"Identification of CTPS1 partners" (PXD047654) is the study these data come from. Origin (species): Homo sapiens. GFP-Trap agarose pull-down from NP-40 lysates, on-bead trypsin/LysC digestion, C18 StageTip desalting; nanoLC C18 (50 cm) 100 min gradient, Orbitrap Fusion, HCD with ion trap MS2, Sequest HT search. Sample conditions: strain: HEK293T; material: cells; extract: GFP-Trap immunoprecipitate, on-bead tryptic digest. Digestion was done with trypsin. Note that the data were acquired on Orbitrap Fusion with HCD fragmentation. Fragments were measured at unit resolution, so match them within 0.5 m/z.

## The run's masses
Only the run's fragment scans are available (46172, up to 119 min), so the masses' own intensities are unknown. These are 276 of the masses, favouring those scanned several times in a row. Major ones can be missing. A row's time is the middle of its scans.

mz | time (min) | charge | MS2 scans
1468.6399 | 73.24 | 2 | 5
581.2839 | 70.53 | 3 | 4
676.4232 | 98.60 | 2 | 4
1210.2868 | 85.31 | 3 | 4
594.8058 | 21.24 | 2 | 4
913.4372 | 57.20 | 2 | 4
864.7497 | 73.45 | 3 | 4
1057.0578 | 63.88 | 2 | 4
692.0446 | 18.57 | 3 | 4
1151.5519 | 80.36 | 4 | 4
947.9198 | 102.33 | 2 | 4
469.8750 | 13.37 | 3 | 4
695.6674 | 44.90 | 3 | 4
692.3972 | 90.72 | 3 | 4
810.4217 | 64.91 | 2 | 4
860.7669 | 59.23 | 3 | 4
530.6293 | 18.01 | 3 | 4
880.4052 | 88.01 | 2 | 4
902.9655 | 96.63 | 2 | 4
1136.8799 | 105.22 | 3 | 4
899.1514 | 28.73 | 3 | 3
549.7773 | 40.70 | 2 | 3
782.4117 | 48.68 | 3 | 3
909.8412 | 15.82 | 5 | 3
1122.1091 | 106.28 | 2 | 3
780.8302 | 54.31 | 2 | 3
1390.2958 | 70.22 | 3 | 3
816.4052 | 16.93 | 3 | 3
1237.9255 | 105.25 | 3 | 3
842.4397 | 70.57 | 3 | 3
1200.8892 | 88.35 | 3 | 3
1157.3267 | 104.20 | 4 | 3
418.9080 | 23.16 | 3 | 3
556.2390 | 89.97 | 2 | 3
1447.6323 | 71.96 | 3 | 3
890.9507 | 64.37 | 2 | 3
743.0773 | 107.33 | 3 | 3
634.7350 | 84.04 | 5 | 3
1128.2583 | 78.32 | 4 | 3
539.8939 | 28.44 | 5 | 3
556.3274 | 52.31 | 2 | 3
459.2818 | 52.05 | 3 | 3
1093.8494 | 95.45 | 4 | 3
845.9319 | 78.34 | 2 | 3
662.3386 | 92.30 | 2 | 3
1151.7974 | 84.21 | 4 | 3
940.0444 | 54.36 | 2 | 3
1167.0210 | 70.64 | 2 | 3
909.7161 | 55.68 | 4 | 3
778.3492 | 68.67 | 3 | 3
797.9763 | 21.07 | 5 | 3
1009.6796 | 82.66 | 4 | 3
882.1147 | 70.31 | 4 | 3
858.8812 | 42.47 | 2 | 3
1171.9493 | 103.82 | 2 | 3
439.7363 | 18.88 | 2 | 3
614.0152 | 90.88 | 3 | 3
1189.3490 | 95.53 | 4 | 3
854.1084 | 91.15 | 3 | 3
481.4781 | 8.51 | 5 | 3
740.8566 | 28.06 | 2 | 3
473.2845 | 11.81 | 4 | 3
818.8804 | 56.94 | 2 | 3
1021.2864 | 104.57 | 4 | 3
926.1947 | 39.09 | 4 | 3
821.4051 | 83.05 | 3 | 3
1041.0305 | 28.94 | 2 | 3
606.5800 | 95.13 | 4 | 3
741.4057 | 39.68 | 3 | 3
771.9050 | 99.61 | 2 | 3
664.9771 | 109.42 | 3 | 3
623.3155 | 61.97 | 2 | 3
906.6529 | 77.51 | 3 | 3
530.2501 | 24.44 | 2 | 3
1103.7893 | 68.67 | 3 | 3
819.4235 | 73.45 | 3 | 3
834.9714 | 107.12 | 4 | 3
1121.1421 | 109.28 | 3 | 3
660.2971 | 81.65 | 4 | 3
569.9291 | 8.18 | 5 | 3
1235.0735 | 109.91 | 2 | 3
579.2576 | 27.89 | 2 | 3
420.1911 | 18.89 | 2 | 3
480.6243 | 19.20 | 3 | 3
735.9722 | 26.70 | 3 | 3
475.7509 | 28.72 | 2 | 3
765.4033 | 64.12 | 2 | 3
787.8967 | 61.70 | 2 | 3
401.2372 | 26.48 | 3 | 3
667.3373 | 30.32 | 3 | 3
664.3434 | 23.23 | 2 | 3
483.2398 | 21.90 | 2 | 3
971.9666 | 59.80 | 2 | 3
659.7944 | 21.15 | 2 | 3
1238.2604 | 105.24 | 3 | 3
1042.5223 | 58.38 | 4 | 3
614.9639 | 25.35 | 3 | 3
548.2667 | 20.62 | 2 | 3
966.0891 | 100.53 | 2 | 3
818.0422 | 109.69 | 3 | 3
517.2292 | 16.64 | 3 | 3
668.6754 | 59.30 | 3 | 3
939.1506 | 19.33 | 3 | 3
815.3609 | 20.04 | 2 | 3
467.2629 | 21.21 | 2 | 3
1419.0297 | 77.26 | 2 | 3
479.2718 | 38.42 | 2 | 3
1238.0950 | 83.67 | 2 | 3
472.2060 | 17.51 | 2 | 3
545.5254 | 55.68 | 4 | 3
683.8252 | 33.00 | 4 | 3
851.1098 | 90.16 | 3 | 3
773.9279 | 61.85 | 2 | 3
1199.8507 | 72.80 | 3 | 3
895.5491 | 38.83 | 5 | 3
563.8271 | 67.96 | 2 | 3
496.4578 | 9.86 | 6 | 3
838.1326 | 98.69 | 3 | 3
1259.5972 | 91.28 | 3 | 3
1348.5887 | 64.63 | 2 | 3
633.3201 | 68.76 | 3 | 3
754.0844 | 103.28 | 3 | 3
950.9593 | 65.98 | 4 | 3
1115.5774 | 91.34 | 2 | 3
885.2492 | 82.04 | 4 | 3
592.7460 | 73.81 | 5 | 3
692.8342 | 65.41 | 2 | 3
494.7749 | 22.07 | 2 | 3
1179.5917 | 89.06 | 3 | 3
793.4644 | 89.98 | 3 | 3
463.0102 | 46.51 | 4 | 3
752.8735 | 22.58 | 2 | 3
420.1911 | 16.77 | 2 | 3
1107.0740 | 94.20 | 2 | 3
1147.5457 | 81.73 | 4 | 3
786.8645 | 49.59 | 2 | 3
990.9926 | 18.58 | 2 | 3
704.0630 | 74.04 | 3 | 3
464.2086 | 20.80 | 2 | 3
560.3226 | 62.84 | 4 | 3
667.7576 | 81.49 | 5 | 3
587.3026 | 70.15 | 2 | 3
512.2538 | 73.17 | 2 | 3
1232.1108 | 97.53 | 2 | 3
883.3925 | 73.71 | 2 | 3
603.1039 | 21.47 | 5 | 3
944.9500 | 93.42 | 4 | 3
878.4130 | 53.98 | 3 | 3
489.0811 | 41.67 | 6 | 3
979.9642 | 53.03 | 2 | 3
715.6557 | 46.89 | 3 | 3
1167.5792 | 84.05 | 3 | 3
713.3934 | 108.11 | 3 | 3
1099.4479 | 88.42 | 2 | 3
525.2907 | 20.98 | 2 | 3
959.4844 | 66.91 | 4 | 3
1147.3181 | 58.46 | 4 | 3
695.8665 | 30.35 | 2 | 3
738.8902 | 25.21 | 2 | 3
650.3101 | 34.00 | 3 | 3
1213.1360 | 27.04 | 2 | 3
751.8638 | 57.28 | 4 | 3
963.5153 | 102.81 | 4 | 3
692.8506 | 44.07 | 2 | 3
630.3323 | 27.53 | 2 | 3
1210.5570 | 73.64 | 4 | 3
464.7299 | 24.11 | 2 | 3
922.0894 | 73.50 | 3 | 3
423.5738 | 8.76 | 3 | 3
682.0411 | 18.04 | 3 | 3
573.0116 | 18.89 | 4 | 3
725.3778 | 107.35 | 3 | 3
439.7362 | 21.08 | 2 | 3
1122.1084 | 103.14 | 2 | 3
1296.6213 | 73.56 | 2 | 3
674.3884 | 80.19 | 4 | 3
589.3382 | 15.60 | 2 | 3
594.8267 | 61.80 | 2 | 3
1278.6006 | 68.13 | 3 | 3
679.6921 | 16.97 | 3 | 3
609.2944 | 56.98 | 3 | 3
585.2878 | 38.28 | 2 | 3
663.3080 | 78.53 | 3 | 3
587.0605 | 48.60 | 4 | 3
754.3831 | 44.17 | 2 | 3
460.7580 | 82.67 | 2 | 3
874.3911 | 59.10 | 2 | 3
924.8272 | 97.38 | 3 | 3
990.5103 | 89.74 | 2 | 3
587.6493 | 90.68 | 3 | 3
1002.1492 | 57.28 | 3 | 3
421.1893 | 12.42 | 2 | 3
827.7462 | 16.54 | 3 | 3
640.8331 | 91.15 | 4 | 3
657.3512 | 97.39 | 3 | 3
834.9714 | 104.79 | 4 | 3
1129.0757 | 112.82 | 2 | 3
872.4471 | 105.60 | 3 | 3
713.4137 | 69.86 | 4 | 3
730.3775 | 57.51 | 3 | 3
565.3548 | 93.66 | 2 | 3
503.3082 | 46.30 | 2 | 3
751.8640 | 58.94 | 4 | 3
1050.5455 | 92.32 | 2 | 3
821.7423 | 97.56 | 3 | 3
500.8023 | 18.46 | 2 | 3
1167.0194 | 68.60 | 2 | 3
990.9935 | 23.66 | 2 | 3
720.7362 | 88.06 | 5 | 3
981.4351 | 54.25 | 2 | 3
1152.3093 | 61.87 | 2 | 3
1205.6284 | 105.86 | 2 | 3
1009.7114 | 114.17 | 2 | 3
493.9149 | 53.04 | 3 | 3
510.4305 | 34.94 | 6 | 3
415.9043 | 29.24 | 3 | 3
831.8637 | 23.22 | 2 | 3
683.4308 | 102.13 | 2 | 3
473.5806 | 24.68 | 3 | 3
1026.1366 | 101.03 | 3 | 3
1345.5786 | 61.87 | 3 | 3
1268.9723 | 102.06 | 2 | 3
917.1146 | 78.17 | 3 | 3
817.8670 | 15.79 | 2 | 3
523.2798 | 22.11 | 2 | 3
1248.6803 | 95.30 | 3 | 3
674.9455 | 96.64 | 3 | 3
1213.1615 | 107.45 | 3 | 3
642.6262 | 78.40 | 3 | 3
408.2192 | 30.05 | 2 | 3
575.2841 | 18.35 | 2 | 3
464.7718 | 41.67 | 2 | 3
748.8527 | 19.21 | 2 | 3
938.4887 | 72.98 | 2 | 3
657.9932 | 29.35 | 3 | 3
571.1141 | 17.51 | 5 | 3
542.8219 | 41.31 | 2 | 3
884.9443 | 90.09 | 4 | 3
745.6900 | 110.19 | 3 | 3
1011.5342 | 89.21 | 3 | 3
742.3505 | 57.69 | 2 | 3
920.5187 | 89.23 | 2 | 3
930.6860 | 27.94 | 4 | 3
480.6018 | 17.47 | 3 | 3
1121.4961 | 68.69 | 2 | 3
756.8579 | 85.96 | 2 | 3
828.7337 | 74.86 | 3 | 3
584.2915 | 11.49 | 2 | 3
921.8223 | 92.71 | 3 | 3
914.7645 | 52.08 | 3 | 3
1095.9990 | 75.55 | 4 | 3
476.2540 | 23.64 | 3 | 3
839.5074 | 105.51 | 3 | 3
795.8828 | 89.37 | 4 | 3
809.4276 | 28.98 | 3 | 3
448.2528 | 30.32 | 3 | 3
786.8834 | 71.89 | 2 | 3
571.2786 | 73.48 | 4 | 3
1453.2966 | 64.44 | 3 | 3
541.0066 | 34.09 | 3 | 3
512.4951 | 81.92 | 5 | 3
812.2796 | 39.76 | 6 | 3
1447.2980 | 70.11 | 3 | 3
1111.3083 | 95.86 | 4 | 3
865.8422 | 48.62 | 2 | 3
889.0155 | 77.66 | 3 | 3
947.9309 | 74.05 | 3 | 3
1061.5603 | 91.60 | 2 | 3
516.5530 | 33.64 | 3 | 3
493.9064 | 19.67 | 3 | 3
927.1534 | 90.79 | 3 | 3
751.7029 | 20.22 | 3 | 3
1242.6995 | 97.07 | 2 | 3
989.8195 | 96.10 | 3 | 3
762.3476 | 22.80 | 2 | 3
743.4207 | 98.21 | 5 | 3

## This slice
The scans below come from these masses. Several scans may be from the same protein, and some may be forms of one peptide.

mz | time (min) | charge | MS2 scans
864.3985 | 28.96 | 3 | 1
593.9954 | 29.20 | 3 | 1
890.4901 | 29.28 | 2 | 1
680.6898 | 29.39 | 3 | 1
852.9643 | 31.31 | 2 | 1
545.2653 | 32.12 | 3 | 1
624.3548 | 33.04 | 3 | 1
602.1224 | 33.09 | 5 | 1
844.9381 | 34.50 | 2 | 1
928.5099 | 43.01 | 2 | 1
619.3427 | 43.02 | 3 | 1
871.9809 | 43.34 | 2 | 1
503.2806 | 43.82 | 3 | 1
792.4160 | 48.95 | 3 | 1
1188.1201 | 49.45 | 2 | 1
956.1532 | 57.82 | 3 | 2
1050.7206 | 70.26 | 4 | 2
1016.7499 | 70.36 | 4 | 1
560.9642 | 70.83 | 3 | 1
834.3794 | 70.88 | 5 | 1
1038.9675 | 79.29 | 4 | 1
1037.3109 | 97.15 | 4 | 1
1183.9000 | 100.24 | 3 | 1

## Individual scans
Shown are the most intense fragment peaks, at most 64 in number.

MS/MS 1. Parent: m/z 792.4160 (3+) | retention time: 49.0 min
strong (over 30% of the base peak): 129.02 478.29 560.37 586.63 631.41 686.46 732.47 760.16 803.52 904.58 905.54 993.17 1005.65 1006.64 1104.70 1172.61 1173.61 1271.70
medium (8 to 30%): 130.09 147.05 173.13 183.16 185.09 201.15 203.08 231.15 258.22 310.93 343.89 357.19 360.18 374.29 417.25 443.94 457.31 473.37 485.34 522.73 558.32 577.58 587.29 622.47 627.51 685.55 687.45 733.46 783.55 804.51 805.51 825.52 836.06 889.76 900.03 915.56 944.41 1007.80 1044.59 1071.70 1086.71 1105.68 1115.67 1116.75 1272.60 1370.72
Putative peptide: AEKQVETEEAGVVTTATASVNLK
Confidence: 99%
Source protein: PC4 and SFRS1-interacting protein (PSIP1, O75475)
Fragment ions: y1 (147.05); a2 (173.13); b2-H2O (183.16); b2 (201.15); y3 (374.29); b4 (457.31); y4 (473.37); b9²⁺ (522.73); b10²⁺ (558.32); y5 (560.37); b11²⁺ (586.63); b12-H2O²⁺ (627.51); y6 (631.41); b6 (685.55); y7 (732.47); y7 isotope (733.46); y8 (803.52); y8 isotope (804.51); y9 (904.58); y9 isotope (905.54); b8 (915.56); y10 (1005.65); y10 isotope (1006.64); b9 (1044.59); y11-H2O (1086.71); y11 (1104.70); y11 isotope (1105.68); b11 (1172.61); b11 isotope (1173.61); b12 (1271.70); b12 isotope (1272.60); b13 (1370.72)

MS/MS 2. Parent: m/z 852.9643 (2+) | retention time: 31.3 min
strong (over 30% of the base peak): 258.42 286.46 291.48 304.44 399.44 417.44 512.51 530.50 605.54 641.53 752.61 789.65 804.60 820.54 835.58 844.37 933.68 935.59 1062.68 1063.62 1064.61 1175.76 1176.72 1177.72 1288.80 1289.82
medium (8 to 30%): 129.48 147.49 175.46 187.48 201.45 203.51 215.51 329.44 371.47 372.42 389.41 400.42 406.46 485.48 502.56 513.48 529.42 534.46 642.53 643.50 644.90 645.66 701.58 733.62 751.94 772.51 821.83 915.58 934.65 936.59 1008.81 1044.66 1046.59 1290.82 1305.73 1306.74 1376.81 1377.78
Putative peptide: AMTILLEEAKAKDSGK
Confidence: 99%
Source protein: Double-stranded RNA-specific adenosine deaminase (ADAR, P55265)
Fragment ions: y1 (147.49); y3 (291.48); b3 (304.44); a4 or y4-NH3 (389.41); b4-H2O (399.44); y4 (406.46); b4 (417.44); a5 (502.56); b5-H2O (512.51); b5 (530.50); y5 (534.46); y6 (605.54); y13²⁺ (701.58); y7 (733.62); b7 (772.51); y8 (804.60); p-H2O²⁺ (844.37); y9-H2O (915.58); y9 (933.68); y9 isotope (934.65); y10-H2O (1044.66); y10 (1062.68); y11 (1175.76); y12 (1288.80); y12 isotope (1289.82)

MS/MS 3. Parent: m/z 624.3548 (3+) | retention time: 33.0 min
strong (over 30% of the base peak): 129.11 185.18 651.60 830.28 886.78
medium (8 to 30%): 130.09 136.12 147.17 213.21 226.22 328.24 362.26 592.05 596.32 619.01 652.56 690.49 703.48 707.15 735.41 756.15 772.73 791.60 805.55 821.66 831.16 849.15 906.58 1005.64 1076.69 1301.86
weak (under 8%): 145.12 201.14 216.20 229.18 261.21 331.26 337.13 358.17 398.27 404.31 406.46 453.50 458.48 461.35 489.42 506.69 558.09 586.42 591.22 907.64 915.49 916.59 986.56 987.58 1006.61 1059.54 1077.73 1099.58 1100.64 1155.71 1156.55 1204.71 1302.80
Putative peptide: VLDLEPKAVTDQTVSKK
Confidence: 99%
Source protein: Coilin (COIL, P38432)
Fragment ions: y1-H2O (129.11); y1 (147.17); a2 (185.18); b2 (213.21); b3 (328.24); y3 (362.26); b7²⁺ (398.27); y4 (461.35); y12²⁺ (651.60); y6 (690.49); y13-H2O²⁺ (707.15); y14²⁺ (772.73); y7 (805.55); y15²⁺ (830.28); y16²⁺ (886.78); y8 (906.58); y8 isotope (907.64); y9-H2O (987.58); y9 (1005.64); y9 isotope (1006.61); y10 (1076.69); y10 isotope (1077.73); y11 (1204.71); y12 (1301.86); y12 isotope (1302.80)

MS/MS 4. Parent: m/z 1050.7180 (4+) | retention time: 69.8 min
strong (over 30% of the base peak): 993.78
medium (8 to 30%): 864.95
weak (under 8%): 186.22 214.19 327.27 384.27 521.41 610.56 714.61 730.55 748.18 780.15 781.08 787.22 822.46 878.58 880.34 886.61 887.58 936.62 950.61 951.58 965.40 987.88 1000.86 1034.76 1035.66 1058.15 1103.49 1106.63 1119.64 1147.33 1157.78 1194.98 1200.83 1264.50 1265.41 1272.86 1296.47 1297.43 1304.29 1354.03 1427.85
Putative peptide: NVLGW(+31.99)QDANSTEFDPTTSHPVVVDMPEHNPGQM(+15.99)GGTMR
Confidence: 30%
Other contenders: NVLGW(+31.99)QDANSTEFDPTTSHPVVVDMPEHNPGQMGGTM(+15.99)R - 5%
The peaks do not settle the modification site.
Source protein: CTP synthase 1 (CTPS1, P17812), if the peptide is right
Fragment ions (top candidate): a2 (186.22); b2 (214.19); b3 (327.27); y14²⁺ (780.15); y17²⁺ (936.62); y9 (950.61); y9 isotope (951.58); y19²⁺ (1034.76); b19-H2O²⁺ (1058.15); b23²⁺ (1264.50); y24²⁺ (1296.47)

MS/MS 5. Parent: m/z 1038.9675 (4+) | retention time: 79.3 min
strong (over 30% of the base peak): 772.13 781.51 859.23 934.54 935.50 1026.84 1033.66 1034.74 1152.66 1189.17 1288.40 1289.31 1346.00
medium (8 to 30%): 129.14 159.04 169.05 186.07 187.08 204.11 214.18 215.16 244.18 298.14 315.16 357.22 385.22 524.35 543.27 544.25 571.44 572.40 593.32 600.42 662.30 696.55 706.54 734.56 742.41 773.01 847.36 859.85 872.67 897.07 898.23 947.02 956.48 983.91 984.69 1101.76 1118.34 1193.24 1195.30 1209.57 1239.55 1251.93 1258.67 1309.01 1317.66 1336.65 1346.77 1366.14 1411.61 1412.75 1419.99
Putative peptide: N(+0.98)VLGWQDANSTEFDPTTSHPVVVDMPEHNPGQMGGTMR
Confidence: 80%
Source protein: CTP synthase 1 (CTPS1, P17812), if the peptide is right
Fragment ions: Imm-W (159.04); a2 (187.08); y3²⁺ (204.11); b2 (215.16); a4 (357.22); b4 (385.22); a5 (543.27); b5 (571.44); y11²⁺ (593.32); y13²⁺ (706.54); y14²⁺ (772.13); y24³⁺ (859.23); y9 (934.54); y9 isotope (935.50); y19²⁺ (1026.84); p-H2O⁴⁺ (1034.74); y32³⁺ (1152.66); y22²⁺ (1189.17); y23²⁺ or b23-H2O²⁺ (1239.55); y24²⁺ (1288.40); y25²⁺ (1346.00); y13 (1411.61); y13 isotope (1412.75)

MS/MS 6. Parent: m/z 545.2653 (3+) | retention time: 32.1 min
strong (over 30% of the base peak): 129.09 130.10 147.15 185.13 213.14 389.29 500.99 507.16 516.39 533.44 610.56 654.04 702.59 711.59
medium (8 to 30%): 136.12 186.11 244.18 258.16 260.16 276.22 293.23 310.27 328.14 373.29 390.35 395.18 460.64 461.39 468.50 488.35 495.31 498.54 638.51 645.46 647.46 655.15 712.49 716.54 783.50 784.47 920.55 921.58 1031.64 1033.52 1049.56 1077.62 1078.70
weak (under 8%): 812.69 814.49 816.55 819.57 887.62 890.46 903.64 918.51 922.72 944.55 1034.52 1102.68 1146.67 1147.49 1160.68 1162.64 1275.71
Putative peptide: KEEEEEEEAATVIK
Confidence: 99%
Source protein: Tubby-related protein 1 (TULP1, O00294)
Fragment ions: y1-H2O (129.09); y1 (147.15); b2 (258.16); y2 (260.16); y4 (460.64); a4 (488.35); y9²⁺ (495.31); b4 (516.39); b11²⁺ (638.51); b5 (645.46); b7 (903.64); b11 (1275.71)

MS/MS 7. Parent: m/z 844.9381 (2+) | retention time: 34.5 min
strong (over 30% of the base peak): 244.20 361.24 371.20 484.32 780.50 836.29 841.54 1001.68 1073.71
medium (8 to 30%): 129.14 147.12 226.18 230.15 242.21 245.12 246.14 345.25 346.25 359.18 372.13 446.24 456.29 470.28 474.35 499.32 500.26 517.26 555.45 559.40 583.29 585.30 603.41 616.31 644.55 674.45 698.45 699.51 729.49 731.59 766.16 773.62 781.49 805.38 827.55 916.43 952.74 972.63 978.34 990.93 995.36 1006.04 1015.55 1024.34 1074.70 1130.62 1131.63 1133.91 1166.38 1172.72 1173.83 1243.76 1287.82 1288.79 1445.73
Putative peptide: ASNEDVTKAVDITTPK
Confidence: 99%
Source protein: PC4 and SFRS1-interacting protein (PSIP1, O75475)
Fragment ions: y1-H2O (129.14); y1 (147.12); y2-H2O (226.18); y2 (244.20); y3 (345.25); y4 (446.24); b5-H2O (499.32); b5 (517.26); y5 (559.40); b6 (616.31); y12²⁺ (644.55); y6 (674.45); y14²⁺ (766.16); y7 (773.62); p-H2O²⁺ (836.29); b9 (916.43); y9 (972.63); b10 (1015.55); y10 (1073.71); y10 isotope (1074.70); b11 (1130.62); b11 isotope (1131.63); y11 (1172.72); y11 isotope (1173.83); b12 (1243.76); y12 (1287.82); y12 isotope (1288.79); b14 (1445.73)

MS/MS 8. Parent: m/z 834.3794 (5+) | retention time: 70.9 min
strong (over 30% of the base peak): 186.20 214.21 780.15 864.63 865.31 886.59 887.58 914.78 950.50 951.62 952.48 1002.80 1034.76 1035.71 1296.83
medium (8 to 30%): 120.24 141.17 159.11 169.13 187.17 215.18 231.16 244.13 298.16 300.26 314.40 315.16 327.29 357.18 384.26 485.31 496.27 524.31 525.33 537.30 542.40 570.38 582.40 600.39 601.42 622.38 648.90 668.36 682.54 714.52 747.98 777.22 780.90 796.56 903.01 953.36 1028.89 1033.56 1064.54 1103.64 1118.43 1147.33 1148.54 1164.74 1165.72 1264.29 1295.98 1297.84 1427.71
Putative peptide: NVLGWQDANSTEFDPTTSHPVVVDMPEHNPGQMGGTM(+15.99)R
Confidence: 80%
Other contenders: NVLGWQDANSTEFDPTTSHPVVVDMPEHNPGQM(+15.99)GGTMR - 15%
The peaks do not settle the modification site.
Source protein: CTP synthase 1 (CTPS1, P17812)
Fragment ions (top candidate): Imm-F (120.24); Imm-W (159.11); a2 (186.20); b2 (214.21); b3 (327.29); b4 (384.26); y5 (537.30); a5 (542.40); b5 (570.38); y11²⁺ (601.42); y6 (668.36); y13²⁺ (714.52); y14²⁺ (780.15); y7 or b7-NH3 (796.56); y24³⁺ (864.63); y25³⁺ (903.01); y9 (950.50); y9 isotope (951.62); y28³⁺ (1028.89); y19²⁺ (1034.76); y10 (1064.54); y13 (1427.71)

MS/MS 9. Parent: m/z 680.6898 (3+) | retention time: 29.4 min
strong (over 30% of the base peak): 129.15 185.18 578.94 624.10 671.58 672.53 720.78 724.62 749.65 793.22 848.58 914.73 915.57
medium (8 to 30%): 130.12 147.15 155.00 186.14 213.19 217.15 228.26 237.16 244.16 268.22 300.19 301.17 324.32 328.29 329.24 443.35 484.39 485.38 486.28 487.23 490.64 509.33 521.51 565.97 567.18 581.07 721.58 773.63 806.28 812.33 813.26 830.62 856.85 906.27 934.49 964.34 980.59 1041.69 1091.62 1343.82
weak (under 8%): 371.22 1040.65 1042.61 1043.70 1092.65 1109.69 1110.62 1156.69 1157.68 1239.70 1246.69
Putative peptide: LVDQSGPPHEPKFVYQAK
Confidence: 99%
Source protein: Double-stranded RNA-specific adenosine deaminase (ADAR, P55265)
Fragment ions: y1-H2O (129.15); y1 (147.15); a2 (185.18); b2 (213.19); a3 (300.19); b3 (328.29); y3-NH3 (329.24); y4 (509.33); b15³⁺ or y15-H2O³⁺ (565.97); y10²⁺ (624.10); y12²⁺ (720.78); y13²⁺ (749.65); y14²⁺ (793.22); y15²⁺ (856.85); y16²⁺ (914.73); y17²⁺ (964.34); y8 (980.59); y9-H2O (1091.62); y9-H2O isotope (1092.65); y9 (1109.69); y10 (1246.69); y11 (1343.82)

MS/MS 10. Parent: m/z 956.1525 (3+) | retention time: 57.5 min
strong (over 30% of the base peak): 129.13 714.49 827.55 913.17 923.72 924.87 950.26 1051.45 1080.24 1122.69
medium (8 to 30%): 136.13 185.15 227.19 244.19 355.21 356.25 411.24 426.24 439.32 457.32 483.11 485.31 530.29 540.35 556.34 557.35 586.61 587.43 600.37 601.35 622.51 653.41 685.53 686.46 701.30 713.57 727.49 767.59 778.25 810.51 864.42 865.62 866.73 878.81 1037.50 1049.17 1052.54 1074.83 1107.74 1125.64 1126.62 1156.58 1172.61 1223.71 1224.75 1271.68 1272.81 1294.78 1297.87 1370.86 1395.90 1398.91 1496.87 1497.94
Compared with scan 1, this peptide measures about 491.21 Da heavier. Recurring here: that scan's b4, b6, b11, b12 and b13. Moved by the same mass: scan 1's y5 to 1051.45 (y9 here), y6 to 1122.69 (y10 here), y7 to 1223.71 (y11 here), y8 to 1294.78 (y12 here), y9 to 1395.90 (y13 here).
Putative peptide: AEKQVETEEAGVVTTATASVNLKVS(+79.97)PK
Confidence: 98%
Source protein: PC4 and SFRS1-interacting protein (PSIP1, O75475)
Fragment ions: y1-H2O (129.13); y2-NH3 (227.19); y2 (244.19); y3 (411.24); b4-H2O (439.32); b4 (457.32); y8²⁺ (483.11); y5-H3PO4 (540.35); b5 (556.34); y6-H3PO4 (653.41); b6 (685.53); b14-H2O²⁺ (727.49); y7-H3PO4 (767.59); y17-H3PO4²⁺ (827.55); p-H3PO4³⁺ (923.72); p-H2O³⁺ (950.26); y9 (1051.45); y9 isotope (1052.54); y10 (1122.69); y11-H3PO4 (1125.64); y11-H3PO4 isotope (1126.62); b11 (1172.61); y11 (1223.71); y11 isotope (1224.75); b12 (1271.68); b12 isotope (1272.81); y12 (1294.78); b13 (1370.86); y13 (1395.90); y14 (1496.87); y15-H3PO4 (1497.94)

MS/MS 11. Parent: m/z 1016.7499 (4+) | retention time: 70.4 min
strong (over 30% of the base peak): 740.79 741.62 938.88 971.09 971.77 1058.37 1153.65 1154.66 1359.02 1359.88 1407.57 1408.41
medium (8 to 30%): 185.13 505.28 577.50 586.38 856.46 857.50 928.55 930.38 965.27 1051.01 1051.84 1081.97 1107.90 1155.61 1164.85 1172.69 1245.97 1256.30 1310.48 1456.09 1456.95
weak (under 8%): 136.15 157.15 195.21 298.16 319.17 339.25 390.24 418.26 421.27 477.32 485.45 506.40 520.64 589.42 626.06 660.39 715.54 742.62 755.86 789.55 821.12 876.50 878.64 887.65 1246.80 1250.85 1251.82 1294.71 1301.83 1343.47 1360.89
Putative peptide: LALPGHAESYNPPPEYLLSEEERLAWEQQEPGERK selected as M+1
Confidence: 15%
Other contenders: LALPGHAESYNPPPEYLLSEEERLAWEQQ(+0.98)EPGERK - 10%; LALPGHAESYNPPPEYLLSEEERLAWEQ(+0.98)QEPGERK - 10%; LALPGHAESYN(+0.98)PPPEYLLSEEERLAWEQQEPGERK - 5%
Source protein: Ribosome biogenesis protein BOP1 (BOP1, Q14137), if the peptide is right
Fragment ions (top candidate): Imm-Y (136.15); a2 (157.15); b2 (185.13); b3 (298.16); b11²⁺ (577.50); y5 (586.38); b6 (589.42); b12²⁺ (626.06); b7 (660.39); y6 (715.54); b8 (789.55); b9 (876.50); y14²⁺ (878.64); y23³⁺ (938.88); y24-H2O³⁺ or y24-NH3³⁺ (965.27); y24³⁺ (971.09); y8 (971.77); y17²⁺ (1051.01); y18²⁺ (1107.90); b11 (1153.65); y20²⁺ (1245.97); b12 (1250.85); b12 isotope (1251.82); y32³⁺ (1256.30); y21²⁺ (1310.48); y22²⁺ (1359.02); y23²⁺ (1407.57); y24²⁺ (1456.09)

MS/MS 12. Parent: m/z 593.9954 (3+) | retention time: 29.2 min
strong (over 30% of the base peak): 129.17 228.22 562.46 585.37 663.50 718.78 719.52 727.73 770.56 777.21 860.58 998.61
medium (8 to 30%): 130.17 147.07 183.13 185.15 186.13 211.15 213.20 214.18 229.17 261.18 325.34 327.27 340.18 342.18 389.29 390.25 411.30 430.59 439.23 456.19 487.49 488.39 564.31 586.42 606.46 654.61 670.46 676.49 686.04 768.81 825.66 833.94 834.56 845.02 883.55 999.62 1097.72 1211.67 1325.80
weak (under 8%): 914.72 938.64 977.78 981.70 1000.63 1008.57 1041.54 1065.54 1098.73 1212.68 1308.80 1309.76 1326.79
Putative peptide: INVQNNVDLGQPVKNK
Confidence: 99%
Source protein: Nucleolus and neural progenitor protein (NEPRO, Q6NW34)
Fragment ions: y1-H2O (129.17); y1 (147.07); b2-NH3 (211.15); b2 (228.22); y2 (261.18); b3 (327.27); y3 (389.29); y4 (488.39); y5 (585.37); y5 isotope (586.42); y11²⁺ (606.46); y12-H2O²⁺ (654.61); y12²⁺ (663.50); y13²⁺ (727.73); y7 (770.56); y14²⁺ (777.21); y15²⁺ (833.94); y8 (883.55); y9-NH3 (981.70); y9 (998.61); y9 isotope (999.62); y10 (1097.72); y10 isotope (1098.73); y11 (1211.67); y11 isotope (1212.68); y12-NH3 (1308.80); y12-NH3 isotope (1309.76); y12 (1325.80); y12 isotope (1326.79)

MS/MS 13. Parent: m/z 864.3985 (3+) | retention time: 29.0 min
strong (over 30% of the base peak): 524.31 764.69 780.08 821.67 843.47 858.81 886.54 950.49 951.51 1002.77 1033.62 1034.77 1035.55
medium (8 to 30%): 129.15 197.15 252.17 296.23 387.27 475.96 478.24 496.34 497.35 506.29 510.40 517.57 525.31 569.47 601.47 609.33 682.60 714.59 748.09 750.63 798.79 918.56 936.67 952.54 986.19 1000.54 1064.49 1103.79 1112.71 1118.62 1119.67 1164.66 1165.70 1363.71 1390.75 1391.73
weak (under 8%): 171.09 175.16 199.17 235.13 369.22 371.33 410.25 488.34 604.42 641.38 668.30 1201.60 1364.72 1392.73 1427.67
Putative peptide: PTTSHPVVVDMPEHNPGQM(+15.99)GGTMR
Confidence: 70%
Other contenders: PTTSHPVVVDMPEHNPGQMGGTM(+15.99)R - 30%
The peaks do not settle the modification site.
Source protein: CTP synthase 1 (CTPS1, P17812)
Fragment ions (top candidate): a2 (171.09); y1 (175.16); b2 (199.17); b4-H2O (369.22); b4 (387.27); b8²⁺ (410.25); y9²⁺ (475.96); a5 (496.34); b5-H2O (506.29); b10²⁺ (517.57); b5 (524.31); b5 isotope (525.31); y11²⁺ (601.47); y6 (668.30); y13²⁺ (714.59); b14²⁺ (764.69); y14²⁺ (780.08); y22³⁺ (798.79); b15²⁺ (821.67); p-H2O³⁺ (858.81); b9 (918.56); y17²⁺ (936.67); y9 (950.49); y9 isotope (951.51); y18²⁺ (986.19); b10 (1033.62); y19²⁺ (1034.77); y10 (1064.49); b11 (1164.66); b11 isotope (1165.70); y11 (1201.60); b13 (1390.75); b13 isotope (1391.73); y13 (1427.67)

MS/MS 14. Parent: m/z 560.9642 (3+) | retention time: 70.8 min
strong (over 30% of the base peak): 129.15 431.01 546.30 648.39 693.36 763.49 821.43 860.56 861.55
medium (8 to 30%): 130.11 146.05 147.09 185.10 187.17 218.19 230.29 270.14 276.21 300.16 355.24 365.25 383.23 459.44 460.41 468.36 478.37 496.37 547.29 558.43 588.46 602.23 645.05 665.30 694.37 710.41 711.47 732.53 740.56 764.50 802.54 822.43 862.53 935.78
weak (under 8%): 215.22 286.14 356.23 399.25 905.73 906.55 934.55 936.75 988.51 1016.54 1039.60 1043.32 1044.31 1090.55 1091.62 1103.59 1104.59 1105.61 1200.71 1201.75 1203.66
Putative peptide: (+42.01)-MTRDFKPGDLIFAK
Confidence: 98%
Source protein: PC4 and SFRS1-interacting protein (PSIP1, O75475)
Fragment ions: y1-H2O (129.15); a1 (146.05); y1 (147.09); y2 (218.19); y3 (365.25); y8²⁺ (431.01); y4 (478.37); b4 (546.30); b4 isotope (547.29); b10²⁺ (602.23); a5 (665.30); b5 (693.36); b5 isotope (694.37); b12²⁺ (732.53); y7 (763.49); y7 isotope (764.50); b6 (821.43); b6 isotope (822.43); y8 (860.56); y8 isotope (861.55); y9 (988.51); b9 (1090.55); b9 isotope (1091.62); b10 (1203.66)

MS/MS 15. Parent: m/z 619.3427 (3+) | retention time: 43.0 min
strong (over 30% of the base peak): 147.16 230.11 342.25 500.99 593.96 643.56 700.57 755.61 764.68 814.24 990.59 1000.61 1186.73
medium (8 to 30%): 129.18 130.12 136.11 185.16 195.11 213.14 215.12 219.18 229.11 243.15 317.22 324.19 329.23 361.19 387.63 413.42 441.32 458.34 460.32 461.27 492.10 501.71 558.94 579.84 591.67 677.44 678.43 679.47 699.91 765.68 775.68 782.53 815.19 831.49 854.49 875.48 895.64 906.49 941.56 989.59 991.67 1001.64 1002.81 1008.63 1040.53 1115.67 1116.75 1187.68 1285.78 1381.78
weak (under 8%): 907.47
Putative peptide: TQVELVADPETRTVAVK
Confidence: 99%
Source protein: Bifunctional polynucleotide phosphatase/kinase (PNKP, Q96T60)
Fragment ions: y1-H2O (129.18); y1 (147.16); b2-NH3 (213.14); y2-NH3 (229.11); b2 (230.11); y3 (317.22); b3 (329.23); b4-NH3 (441.32); b4 (458.34); y9²⁺ (500.99); y11²⁺ (593.96); y12²⁺ (643.56); y13²⁺ (699.91); y14-H2O²⁺ (755.61); y14²⁺ (764.68); y15²⁺ (814.24); y9 (1000.61); y9 isotope (1001.64); y10 (1115.67); y10 isotope (1116.75); y11 (1186.73); y11 isotope (1187.68); y12 (1285.78)

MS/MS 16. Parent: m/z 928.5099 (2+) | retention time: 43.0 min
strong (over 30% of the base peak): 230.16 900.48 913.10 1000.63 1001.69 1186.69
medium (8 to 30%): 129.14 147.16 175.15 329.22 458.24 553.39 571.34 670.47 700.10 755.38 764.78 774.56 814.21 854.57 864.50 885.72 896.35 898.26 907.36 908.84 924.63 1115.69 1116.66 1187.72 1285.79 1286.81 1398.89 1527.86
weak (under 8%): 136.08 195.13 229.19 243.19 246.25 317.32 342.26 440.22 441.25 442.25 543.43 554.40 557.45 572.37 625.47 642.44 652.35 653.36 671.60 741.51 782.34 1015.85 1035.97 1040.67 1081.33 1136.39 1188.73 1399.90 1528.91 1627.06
Same neutral mass as scan 15, at another charge and at about the same time. Recurring here: that scan's y3, y9, y10, y11, y12, y13²⁺, y14²⁺ and y15²⁺.
Putative peptide: TQVELVADPETRTVAVK
Confidence: 99%
Source protein: Bifunctional polynucleotide phosphatase/kinase (PNKP, Q96T60)
Fragment ions: y1-H2O (129.14); y1 (147.16); y2-NH3 (229.19); b2 (230.16); y2 (246.25); y3 (317.32); b3 (329.22); b4-H2O (440.22); b4-NH3 (441.25); b4 (458.24); a5 (543.43); b5-H2O (553.39); b5 (571.34); b5 isotope (572.37); a6 (642.44); b6-H2O (652.35); b6-NH3 (653.36); b6 (670.47); b6 isotope (671.60); y13²⁺ (700.10); b7 (741.51); y14²⁺ (764.78); y7 (774.56); y15²⁺ (814.21); y9 (1000.63); y9 isotope (1001.69); y10 (1115.69); y10 isotope (1116.66); y11 (1186.69); y11 isotope (1187.72); y12 (1285.79); y12 isotope (1286.81); y13 (1398.89); y13 isotope (1399.90); y14 (1527.86); y14 isotope (1528.91); y15 (1627.06)

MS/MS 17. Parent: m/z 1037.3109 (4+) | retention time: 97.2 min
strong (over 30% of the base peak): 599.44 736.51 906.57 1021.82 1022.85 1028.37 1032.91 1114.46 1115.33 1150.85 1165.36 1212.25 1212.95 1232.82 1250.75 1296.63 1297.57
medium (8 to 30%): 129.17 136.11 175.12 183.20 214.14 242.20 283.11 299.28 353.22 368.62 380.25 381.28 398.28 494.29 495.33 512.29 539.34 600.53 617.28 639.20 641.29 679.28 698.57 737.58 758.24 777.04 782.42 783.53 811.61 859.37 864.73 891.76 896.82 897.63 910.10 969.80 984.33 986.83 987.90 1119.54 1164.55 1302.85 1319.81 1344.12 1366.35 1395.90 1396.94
Putative peptide: QLGVNPSTTGTQELKPGLEGSLGVGDTLYLVNGLHPLTLR selected as M+1
Confidence: 60%
Other contenders: QLGVNPSTTGTQELKPGLEGSLGVGDTLYLVN(+0.98)GLHPLTLR - 20%
Source protein: Bifunctional polynucleotide phosphatase/kinase (PNKP, Q96T60)
Fragment ions (top candidate): Imm-Y (136.11); y1 (175.12); a2 (214.14); b2 (242.20); b3 (299.28); b4-H2O (380.25); b4-NH3 (381.28); b4 (398.28); b5-H2O (494.29); b5-NH3 (495.33); b5 (512.29); y5 (599.44); y5 isotope (600.53); y12²⁺ (698.57); y6 (736.51); y6 isotope (737.58); y25³⁺ (864.73); y16²⁺ (891.76); y8 (906.57); y18²⁺ (969.80); p-H2O⁴⁺ (1032.91); y33³⁺ (1150.85); y35³⁺ (1212.25); y11 (1232.82); y25²⁺ or b13-NH3 (1296.63); y12 (1395.90); y12 isotope (1396.94)

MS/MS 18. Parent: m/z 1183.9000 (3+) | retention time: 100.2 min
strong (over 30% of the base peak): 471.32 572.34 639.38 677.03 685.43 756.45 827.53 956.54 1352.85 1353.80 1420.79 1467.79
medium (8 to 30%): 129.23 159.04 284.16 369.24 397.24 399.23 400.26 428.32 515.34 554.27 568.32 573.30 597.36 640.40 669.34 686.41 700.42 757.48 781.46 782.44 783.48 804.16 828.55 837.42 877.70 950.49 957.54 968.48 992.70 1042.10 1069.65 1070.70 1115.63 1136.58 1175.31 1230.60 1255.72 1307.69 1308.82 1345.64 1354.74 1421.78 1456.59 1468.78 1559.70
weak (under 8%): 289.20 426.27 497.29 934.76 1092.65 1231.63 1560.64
Putative peptide: AKEAAPAPPTEEDIWFDDVDPADIEAAIGPEAAK
Confidence: 99%
Source protein: RNA exonuclease 4 (REXO4, Q9GZR2)
Fragment ions: y1-H2O (129.23); Imm-W (159.04); y3 (289.20); b4 (400.26); b5 (471.32); y5-H2O (497.29); y5 (515.34); y6-H2O (554.27); b6 (568.32); y6 (572.34); y6 isotope (573.30); b7 (639.38); b7 isotope (640.40); y14²⁺ (677.03); y7 (685.43); y7 isotope (686.41); y8 (756.45); y8 isotope (757.48); b15²⁺ (804.16); y9 (827.53); y9 isotope (828.55); b16²⁺ (877.70); y10 (956.54); y10 isotope (957.54); b18²⁺ (992.70); b19²⁺ (1042.10); y11 (1069.65); y11 isotope (1070.70); y13 (1255.72); b13 (1307.69); y14 (1352.85); y14 isotope (1353.80); b14 (1420.79); b14 isotope (1421.78); y27²⁺ (1456.59); y15 (1467.79); y15 isotope (1468.78)

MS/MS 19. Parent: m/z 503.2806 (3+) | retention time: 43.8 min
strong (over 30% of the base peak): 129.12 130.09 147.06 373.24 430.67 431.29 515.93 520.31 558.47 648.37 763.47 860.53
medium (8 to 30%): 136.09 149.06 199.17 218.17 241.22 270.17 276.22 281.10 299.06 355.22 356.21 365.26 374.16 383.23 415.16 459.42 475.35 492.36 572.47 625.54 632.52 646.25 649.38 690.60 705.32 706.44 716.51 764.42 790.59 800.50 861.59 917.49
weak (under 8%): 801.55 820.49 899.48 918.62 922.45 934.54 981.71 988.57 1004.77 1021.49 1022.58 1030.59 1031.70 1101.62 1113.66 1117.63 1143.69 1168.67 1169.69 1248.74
Against scan 14, this peptide measures about 173.05 Da lighter. The peaks in common include scan 14's y1, y2, y3, y7, y8, y8²⁺ and y9. Shifted by that mass, divided by the ion's charge: scan 14's b5 to 520.31 (b4 here), b6 to 648.37 (b5 here), b9 to 917.49 (b8 here), b10 to 1030.59 (b9 here), b10²⁺ to 515.93 (b9²⁺ here).
Putative peptide: TRDFKPGDLIFAK
Confidence: 99%
Source protein: PC4 and SFRS1-interacting protein (PSIP1, O75475)
Fragment ions: y1-H2O (129.12); y1 (147.06); y2 (218.17); b2-NH3 (241.22); b3-H2O (355.22); y3 (365.26); b3 or b6²⁺ (373.24); y8²⁺ (430.67); b8²⁺ (459.42); b9²⁺ (515.93); b4 (520.31); b10²⁺ (572.47); b11²⁺ (646.25); b5 (648.37); b5 isotope (649.38); y6 (706.44); y7 (763.47); y7 isotope (764.42); y8 (860.53); y8 isotope (861.59); b8-H2O (899.48); b8 (917.49); b8 isotope (918.62); y9 (988.57); b9 (1030.59); b9 isotope (1031.70); y10-H2O (1117.63); b10 (1143.69)

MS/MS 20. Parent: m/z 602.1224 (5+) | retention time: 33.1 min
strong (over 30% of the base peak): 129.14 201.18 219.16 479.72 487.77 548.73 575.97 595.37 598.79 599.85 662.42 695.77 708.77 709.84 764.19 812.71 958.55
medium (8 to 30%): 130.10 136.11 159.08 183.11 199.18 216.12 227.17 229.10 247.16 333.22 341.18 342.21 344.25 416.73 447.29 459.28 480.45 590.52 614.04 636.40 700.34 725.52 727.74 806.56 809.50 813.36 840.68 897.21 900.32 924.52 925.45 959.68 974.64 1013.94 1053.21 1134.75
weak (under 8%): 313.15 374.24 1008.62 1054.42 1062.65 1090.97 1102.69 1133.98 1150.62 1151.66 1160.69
Putative peptide: EVSKKPASGPGAVVRPPKAPEDFSQNWK
Confidence: 99%
Source protein: RNA exonuclease 4 (REXO4, Q9GZR2)
Fragment ions: y1-H2O (129.14); Imm-W (159.08); a2 (201.18); b2 (229.10); y2 (333.22); y3 (447.29); y9²⁺ (575.97); p-H2O⁵⁺ (598.79); y5 (662.42); y19³⁺ (708.77); y6 or b8-H2O (809.50); y23³⁺ (812.71); y15²⁺ (900.32); y7 (924.52); y18²⁺ (1013.94); y19-H2O²⁺ or y8 (1053.21); y21²⁺ (1133.98); y9 (1150.62); y9 isotope (1151.66); y22-H2O²⁺ (1160.69)

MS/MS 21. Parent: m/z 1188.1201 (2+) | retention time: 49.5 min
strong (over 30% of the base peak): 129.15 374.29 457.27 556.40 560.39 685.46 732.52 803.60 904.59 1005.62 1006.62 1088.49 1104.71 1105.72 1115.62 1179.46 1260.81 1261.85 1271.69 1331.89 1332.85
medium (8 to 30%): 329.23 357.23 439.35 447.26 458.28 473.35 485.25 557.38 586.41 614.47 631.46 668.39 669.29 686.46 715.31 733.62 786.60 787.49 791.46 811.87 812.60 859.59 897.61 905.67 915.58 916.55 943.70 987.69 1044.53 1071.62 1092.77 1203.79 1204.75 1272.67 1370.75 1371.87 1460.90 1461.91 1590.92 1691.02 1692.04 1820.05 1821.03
Same neutral mass as scan 1, at another charge. Shared peaks include that scan's y4, y5, y6, y7, y8, y9, y10 and y11.
Putative peptide: AEKQVETEEAGVVTTATASVNLK
Confidence: 99%
Source protein: PC4 and SFRS1-interacting protein (PSIP1, O75475)
Fragment ions: y1-H2O (129.15); b3 (329.23); y3-NH3 (357.23); y3 (374.29); b4-H2O (439.35); b4 (457.27); b4 isotope (458.28); y4 (473.35); b5 (556.40); b5 isotope (557.38); y5 (560.39); y6-NH3 (614.47); y6 (631.46); b6-NH3 (668.39); b6 (685.46); b6 isotope (686.46); y7 (732.52); y7 isotope (733.62); y8 (803.60); b8-H2O (897.61); y9 (904.59); y9 isotope (905.67); b8 (915.58); b8 isotope (916.55); y10-H2O (987.69); y10 (1005.62); y10 isotope (1006.62); b9 (1044.53); y21²⁺ (1088.49); y11 (1104.71); y11 isotope (1105.72); b10 (1115.62); p-H2O²⁺ (1179.46); y12 (1203.79); y12 isotope (1204.75); y13 (1260.81); y13 isotope (1261.85); b12 (1271.69); b12 isotope (1272.67); y14 (1331.89); y14 isotope (1332.85); b13 (1370.75); b13 isotope (1371.87); y15 (1460.90); y15 isotope (1461.91); y17 (1691.02); y17 isotope (1692.04); y18 (1820.05); y18 isotope (1821.03)

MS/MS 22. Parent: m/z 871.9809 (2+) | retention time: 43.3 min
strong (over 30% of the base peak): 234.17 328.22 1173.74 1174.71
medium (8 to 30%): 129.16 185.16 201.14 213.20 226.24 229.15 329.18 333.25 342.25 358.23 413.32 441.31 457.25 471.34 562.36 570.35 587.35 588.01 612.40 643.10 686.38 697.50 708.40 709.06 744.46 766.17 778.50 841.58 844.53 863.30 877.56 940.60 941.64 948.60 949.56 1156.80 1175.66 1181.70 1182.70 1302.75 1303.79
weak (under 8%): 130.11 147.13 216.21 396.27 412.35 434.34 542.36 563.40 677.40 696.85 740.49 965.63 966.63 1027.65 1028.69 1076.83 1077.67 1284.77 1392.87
Relative to scan 3, the neutral mass is about 128.10 Da lighter. Recurring here: scan 3's b2, b3 and y1. Moved by the same mass: scan 3's y3 to 234.17 (y2 here), y4 to 333.25 (y3 here), y6 to 562.36 (y5 here), y7 to 677.40 (y6 here), y9 to 877.56 (y8 here).
Putative peptide: VLDLEPKAVTDQTVSK
Confidence: 99%
Source protein: Coilin (COIL, P38432)
Fragment ions: y1-H2O (129.16); y1 (147.13); a2 (185.16); b2 (213.20); y2-H2O (216.21); y2 (234.17); b3 (328.22); y3 (333.25); a4 (413.32); y4 (434.34); b4 (441.31); a5 (542.36); y5 (562.36); y5 isotope (563.40); b5 (570.35); y11²⁺ (587.35); y6 (677.40); y13²⁺ (708.40); y14²⁺ (766.17); b7-NH3 or y7 (778.50); p-H2O²⁺ (863.30); y8 (877.56); y9 or b9-NH3 (948.60); b9 (965.63); b9 isotope (966.63); y10 (1076.83); y11 (1173.74); y11 isotope (1174.71); b11 (1181.70); b11 isotope (1182.70); y12-H2O (1284.77); y12 (1302.75); y12 isotope (1303.79); b13-H2O (1392.87)

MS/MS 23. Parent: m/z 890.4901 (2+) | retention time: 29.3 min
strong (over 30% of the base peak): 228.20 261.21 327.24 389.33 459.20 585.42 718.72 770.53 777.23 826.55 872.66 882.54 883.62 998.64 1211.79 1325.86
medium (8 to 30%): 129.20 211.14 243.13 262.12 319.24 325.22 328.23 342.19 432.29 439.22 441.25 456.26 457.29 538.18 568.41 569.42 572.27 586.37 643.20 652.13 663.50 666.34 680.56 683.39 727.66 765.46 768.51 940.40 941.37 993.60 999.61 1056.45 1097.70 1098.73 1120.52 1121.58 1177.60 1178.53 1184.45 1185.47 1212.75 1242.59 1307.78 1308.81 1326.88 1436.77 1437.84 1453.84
The same neutral mass as scan 12, at another charge and at about the same time. Shared peaks include scan 12's y8, y9, y10, y11, y12, y12²⁺, y13²⁺ and y14²⁺.
Putative peptide: INVQNNVDLGQPVKNK
Confidence: 99%
Source protein: Nucleolus and neural progenitor protein (NEPRO, Q6NW34)
Fragment ions: y1-H2O (129.20); b2-NH3 (211.14); b2 (228.20); y2-H2O (243.13); y2 (261.21); b3 (327.24); y3 (389.33); y5-NH3 (568.41); b5 (569.42); y5 (585.42); y5 isotope (586.37); y12²⁺ (663.50); b6-NH3 (666.34); b6 (683.39); y13²⁺ (727.66); b7-NH3 (765.46); y7 (770.53); y14²⁺ (777.23); y8 (883.62); b9-NH3 (993.60); y9 (998.64); y9 isotope (999.61); y10 (1097.70); y10 isotope (1098.73); b11-H2O (1177.60); y11 (1211.79); y11 isotope (1212.75); y12-H2O (1307.78); y12 (1325.86); y12 isotope (1326.88); y13-NH3 (1436.77); y13-NH3 isotope (1437.84); y13 (1453.84)

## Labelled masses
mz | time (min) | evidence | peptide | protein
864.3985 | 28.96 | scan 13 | PTTSHPVVVDMPEHNPGQM(+15.99)GGTMR (site uncertain) | CTPS1
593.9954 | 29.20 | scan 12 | INVQNNVDLGQPVKNK | NEPRO
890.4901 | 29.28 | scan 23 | INVQNNVDLGQPVKNK | NEPRO
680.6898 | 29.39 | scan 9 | LVDQSGPPHEPKFVYQAK | ADAR
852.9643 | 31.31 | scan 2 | AMTILLEEAKAKDSGK | ADAR
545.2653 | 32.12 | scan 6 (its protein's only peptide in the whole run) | KEEEEEEEAATVIK | TULP1 (rests on one peptide)
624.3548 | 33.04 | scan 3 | VLDLEPKAVTDQTVSKK | COIL
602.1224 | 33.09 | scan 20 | EVSKKPASGPGAVVRPPKAPEDFSQNWK | REXO4
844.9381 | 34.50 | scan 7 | ASNEDVTKAVDITTPK | PSIP1
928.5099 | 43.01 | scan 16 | TQVELVADPETRTVAVK | PNKP
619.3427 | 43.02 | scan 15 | TQVELVADPETRTVAVK | PNKP
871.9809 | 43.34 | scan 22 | VLDLEPKAVTDQTVSK | COIL
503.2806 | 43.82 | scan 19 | TRDFKPGDLIFAK | PSIP1
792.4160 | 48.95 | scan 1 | AEKQVETEEAGVVTTATASVNLK | PSIP1
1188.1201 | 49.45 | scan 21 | AEKQVETEEAGVVTTATASVNLK | PSIP1
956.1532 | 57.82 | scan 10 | AEKQVETEEAGVVTTATASVNLKVS(+79.97)PK | PSIP1
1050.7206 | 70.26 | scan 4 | NVLGW(+31.99)QDANSTEFDPTTSHPVVVDMPEHNPGQM(+15.99)GGTMR (only a guess) | CTPS1, if the peptide is right
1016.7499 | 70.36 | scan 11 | LALPGHAESYNPPPEYLLSEEERLAWEQQEPGERK selected as M+1 (only a guess) | BOP1, if the peptide is right
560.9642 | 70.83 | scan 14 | (+42.01)-MTRDFKPGDLIFAK | PSIP1
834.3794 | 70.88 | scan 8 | NVLGWQDANSTEFDPTTSHPVVVDMPEHNPGQMGGTM(+15.99)R (site uncertain) | CTPS1
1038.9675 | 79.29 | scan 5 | N(+0.98)VLGWQDANSTEFDPTTSHPVVVDMPEHNPGQMGGTMR (uncertain) | CTPS1, if the peptide is right
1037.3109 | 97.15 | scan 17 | QLGVNPSTTGTQELKPGLEGSLGVGDTLYLVNGLHPLTLR selected as M+1 (modification uncertain) | PNKP
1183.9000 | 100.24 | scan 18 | AKEAAPAPPTEEDIWFDDVDPADIEAAIGPEAAK | REXO4

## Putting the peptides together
- Scans 1, 7, 10, 14, 19 and 21: 5 peptides of PC4 and SFRS1-interacting protein (PSIP1, O75475). These scans cover residues 1-14, 128-143 and 153-179 of its 530 residues.
- Scans 2 and 9: 2 peptides of Double-stranded RNA-specific adenosine deaminase (ADAR, P55265). These scans cover residues 565-580 and 746-763 of its 1226 residues.
- Scans 3 and 22: 2 peptides of Coilin (COIL, P38432). These scans cover residues 145-161 of its 576 residues.
- Scans 8 and 13: 2 peptides of CTP synthase 1 (CTPS1, P17812). These scans cover residues 412-449 of its 591 residues. Scans 4 and 5 may belong here too.
- Scans 15, 16 and 17: 2 peptides of Bifunctional polynucleotide phosphatase/kinase (PNKP, Q96T60). These scans cover residues 49-105 of its 521 residues.
- Scans 18 and 20: 2 peptides of RNA exonuclease 4 (REXO4, Q9GZR2). These scans cover residues 44-71 and 181-214 of its 422 residues.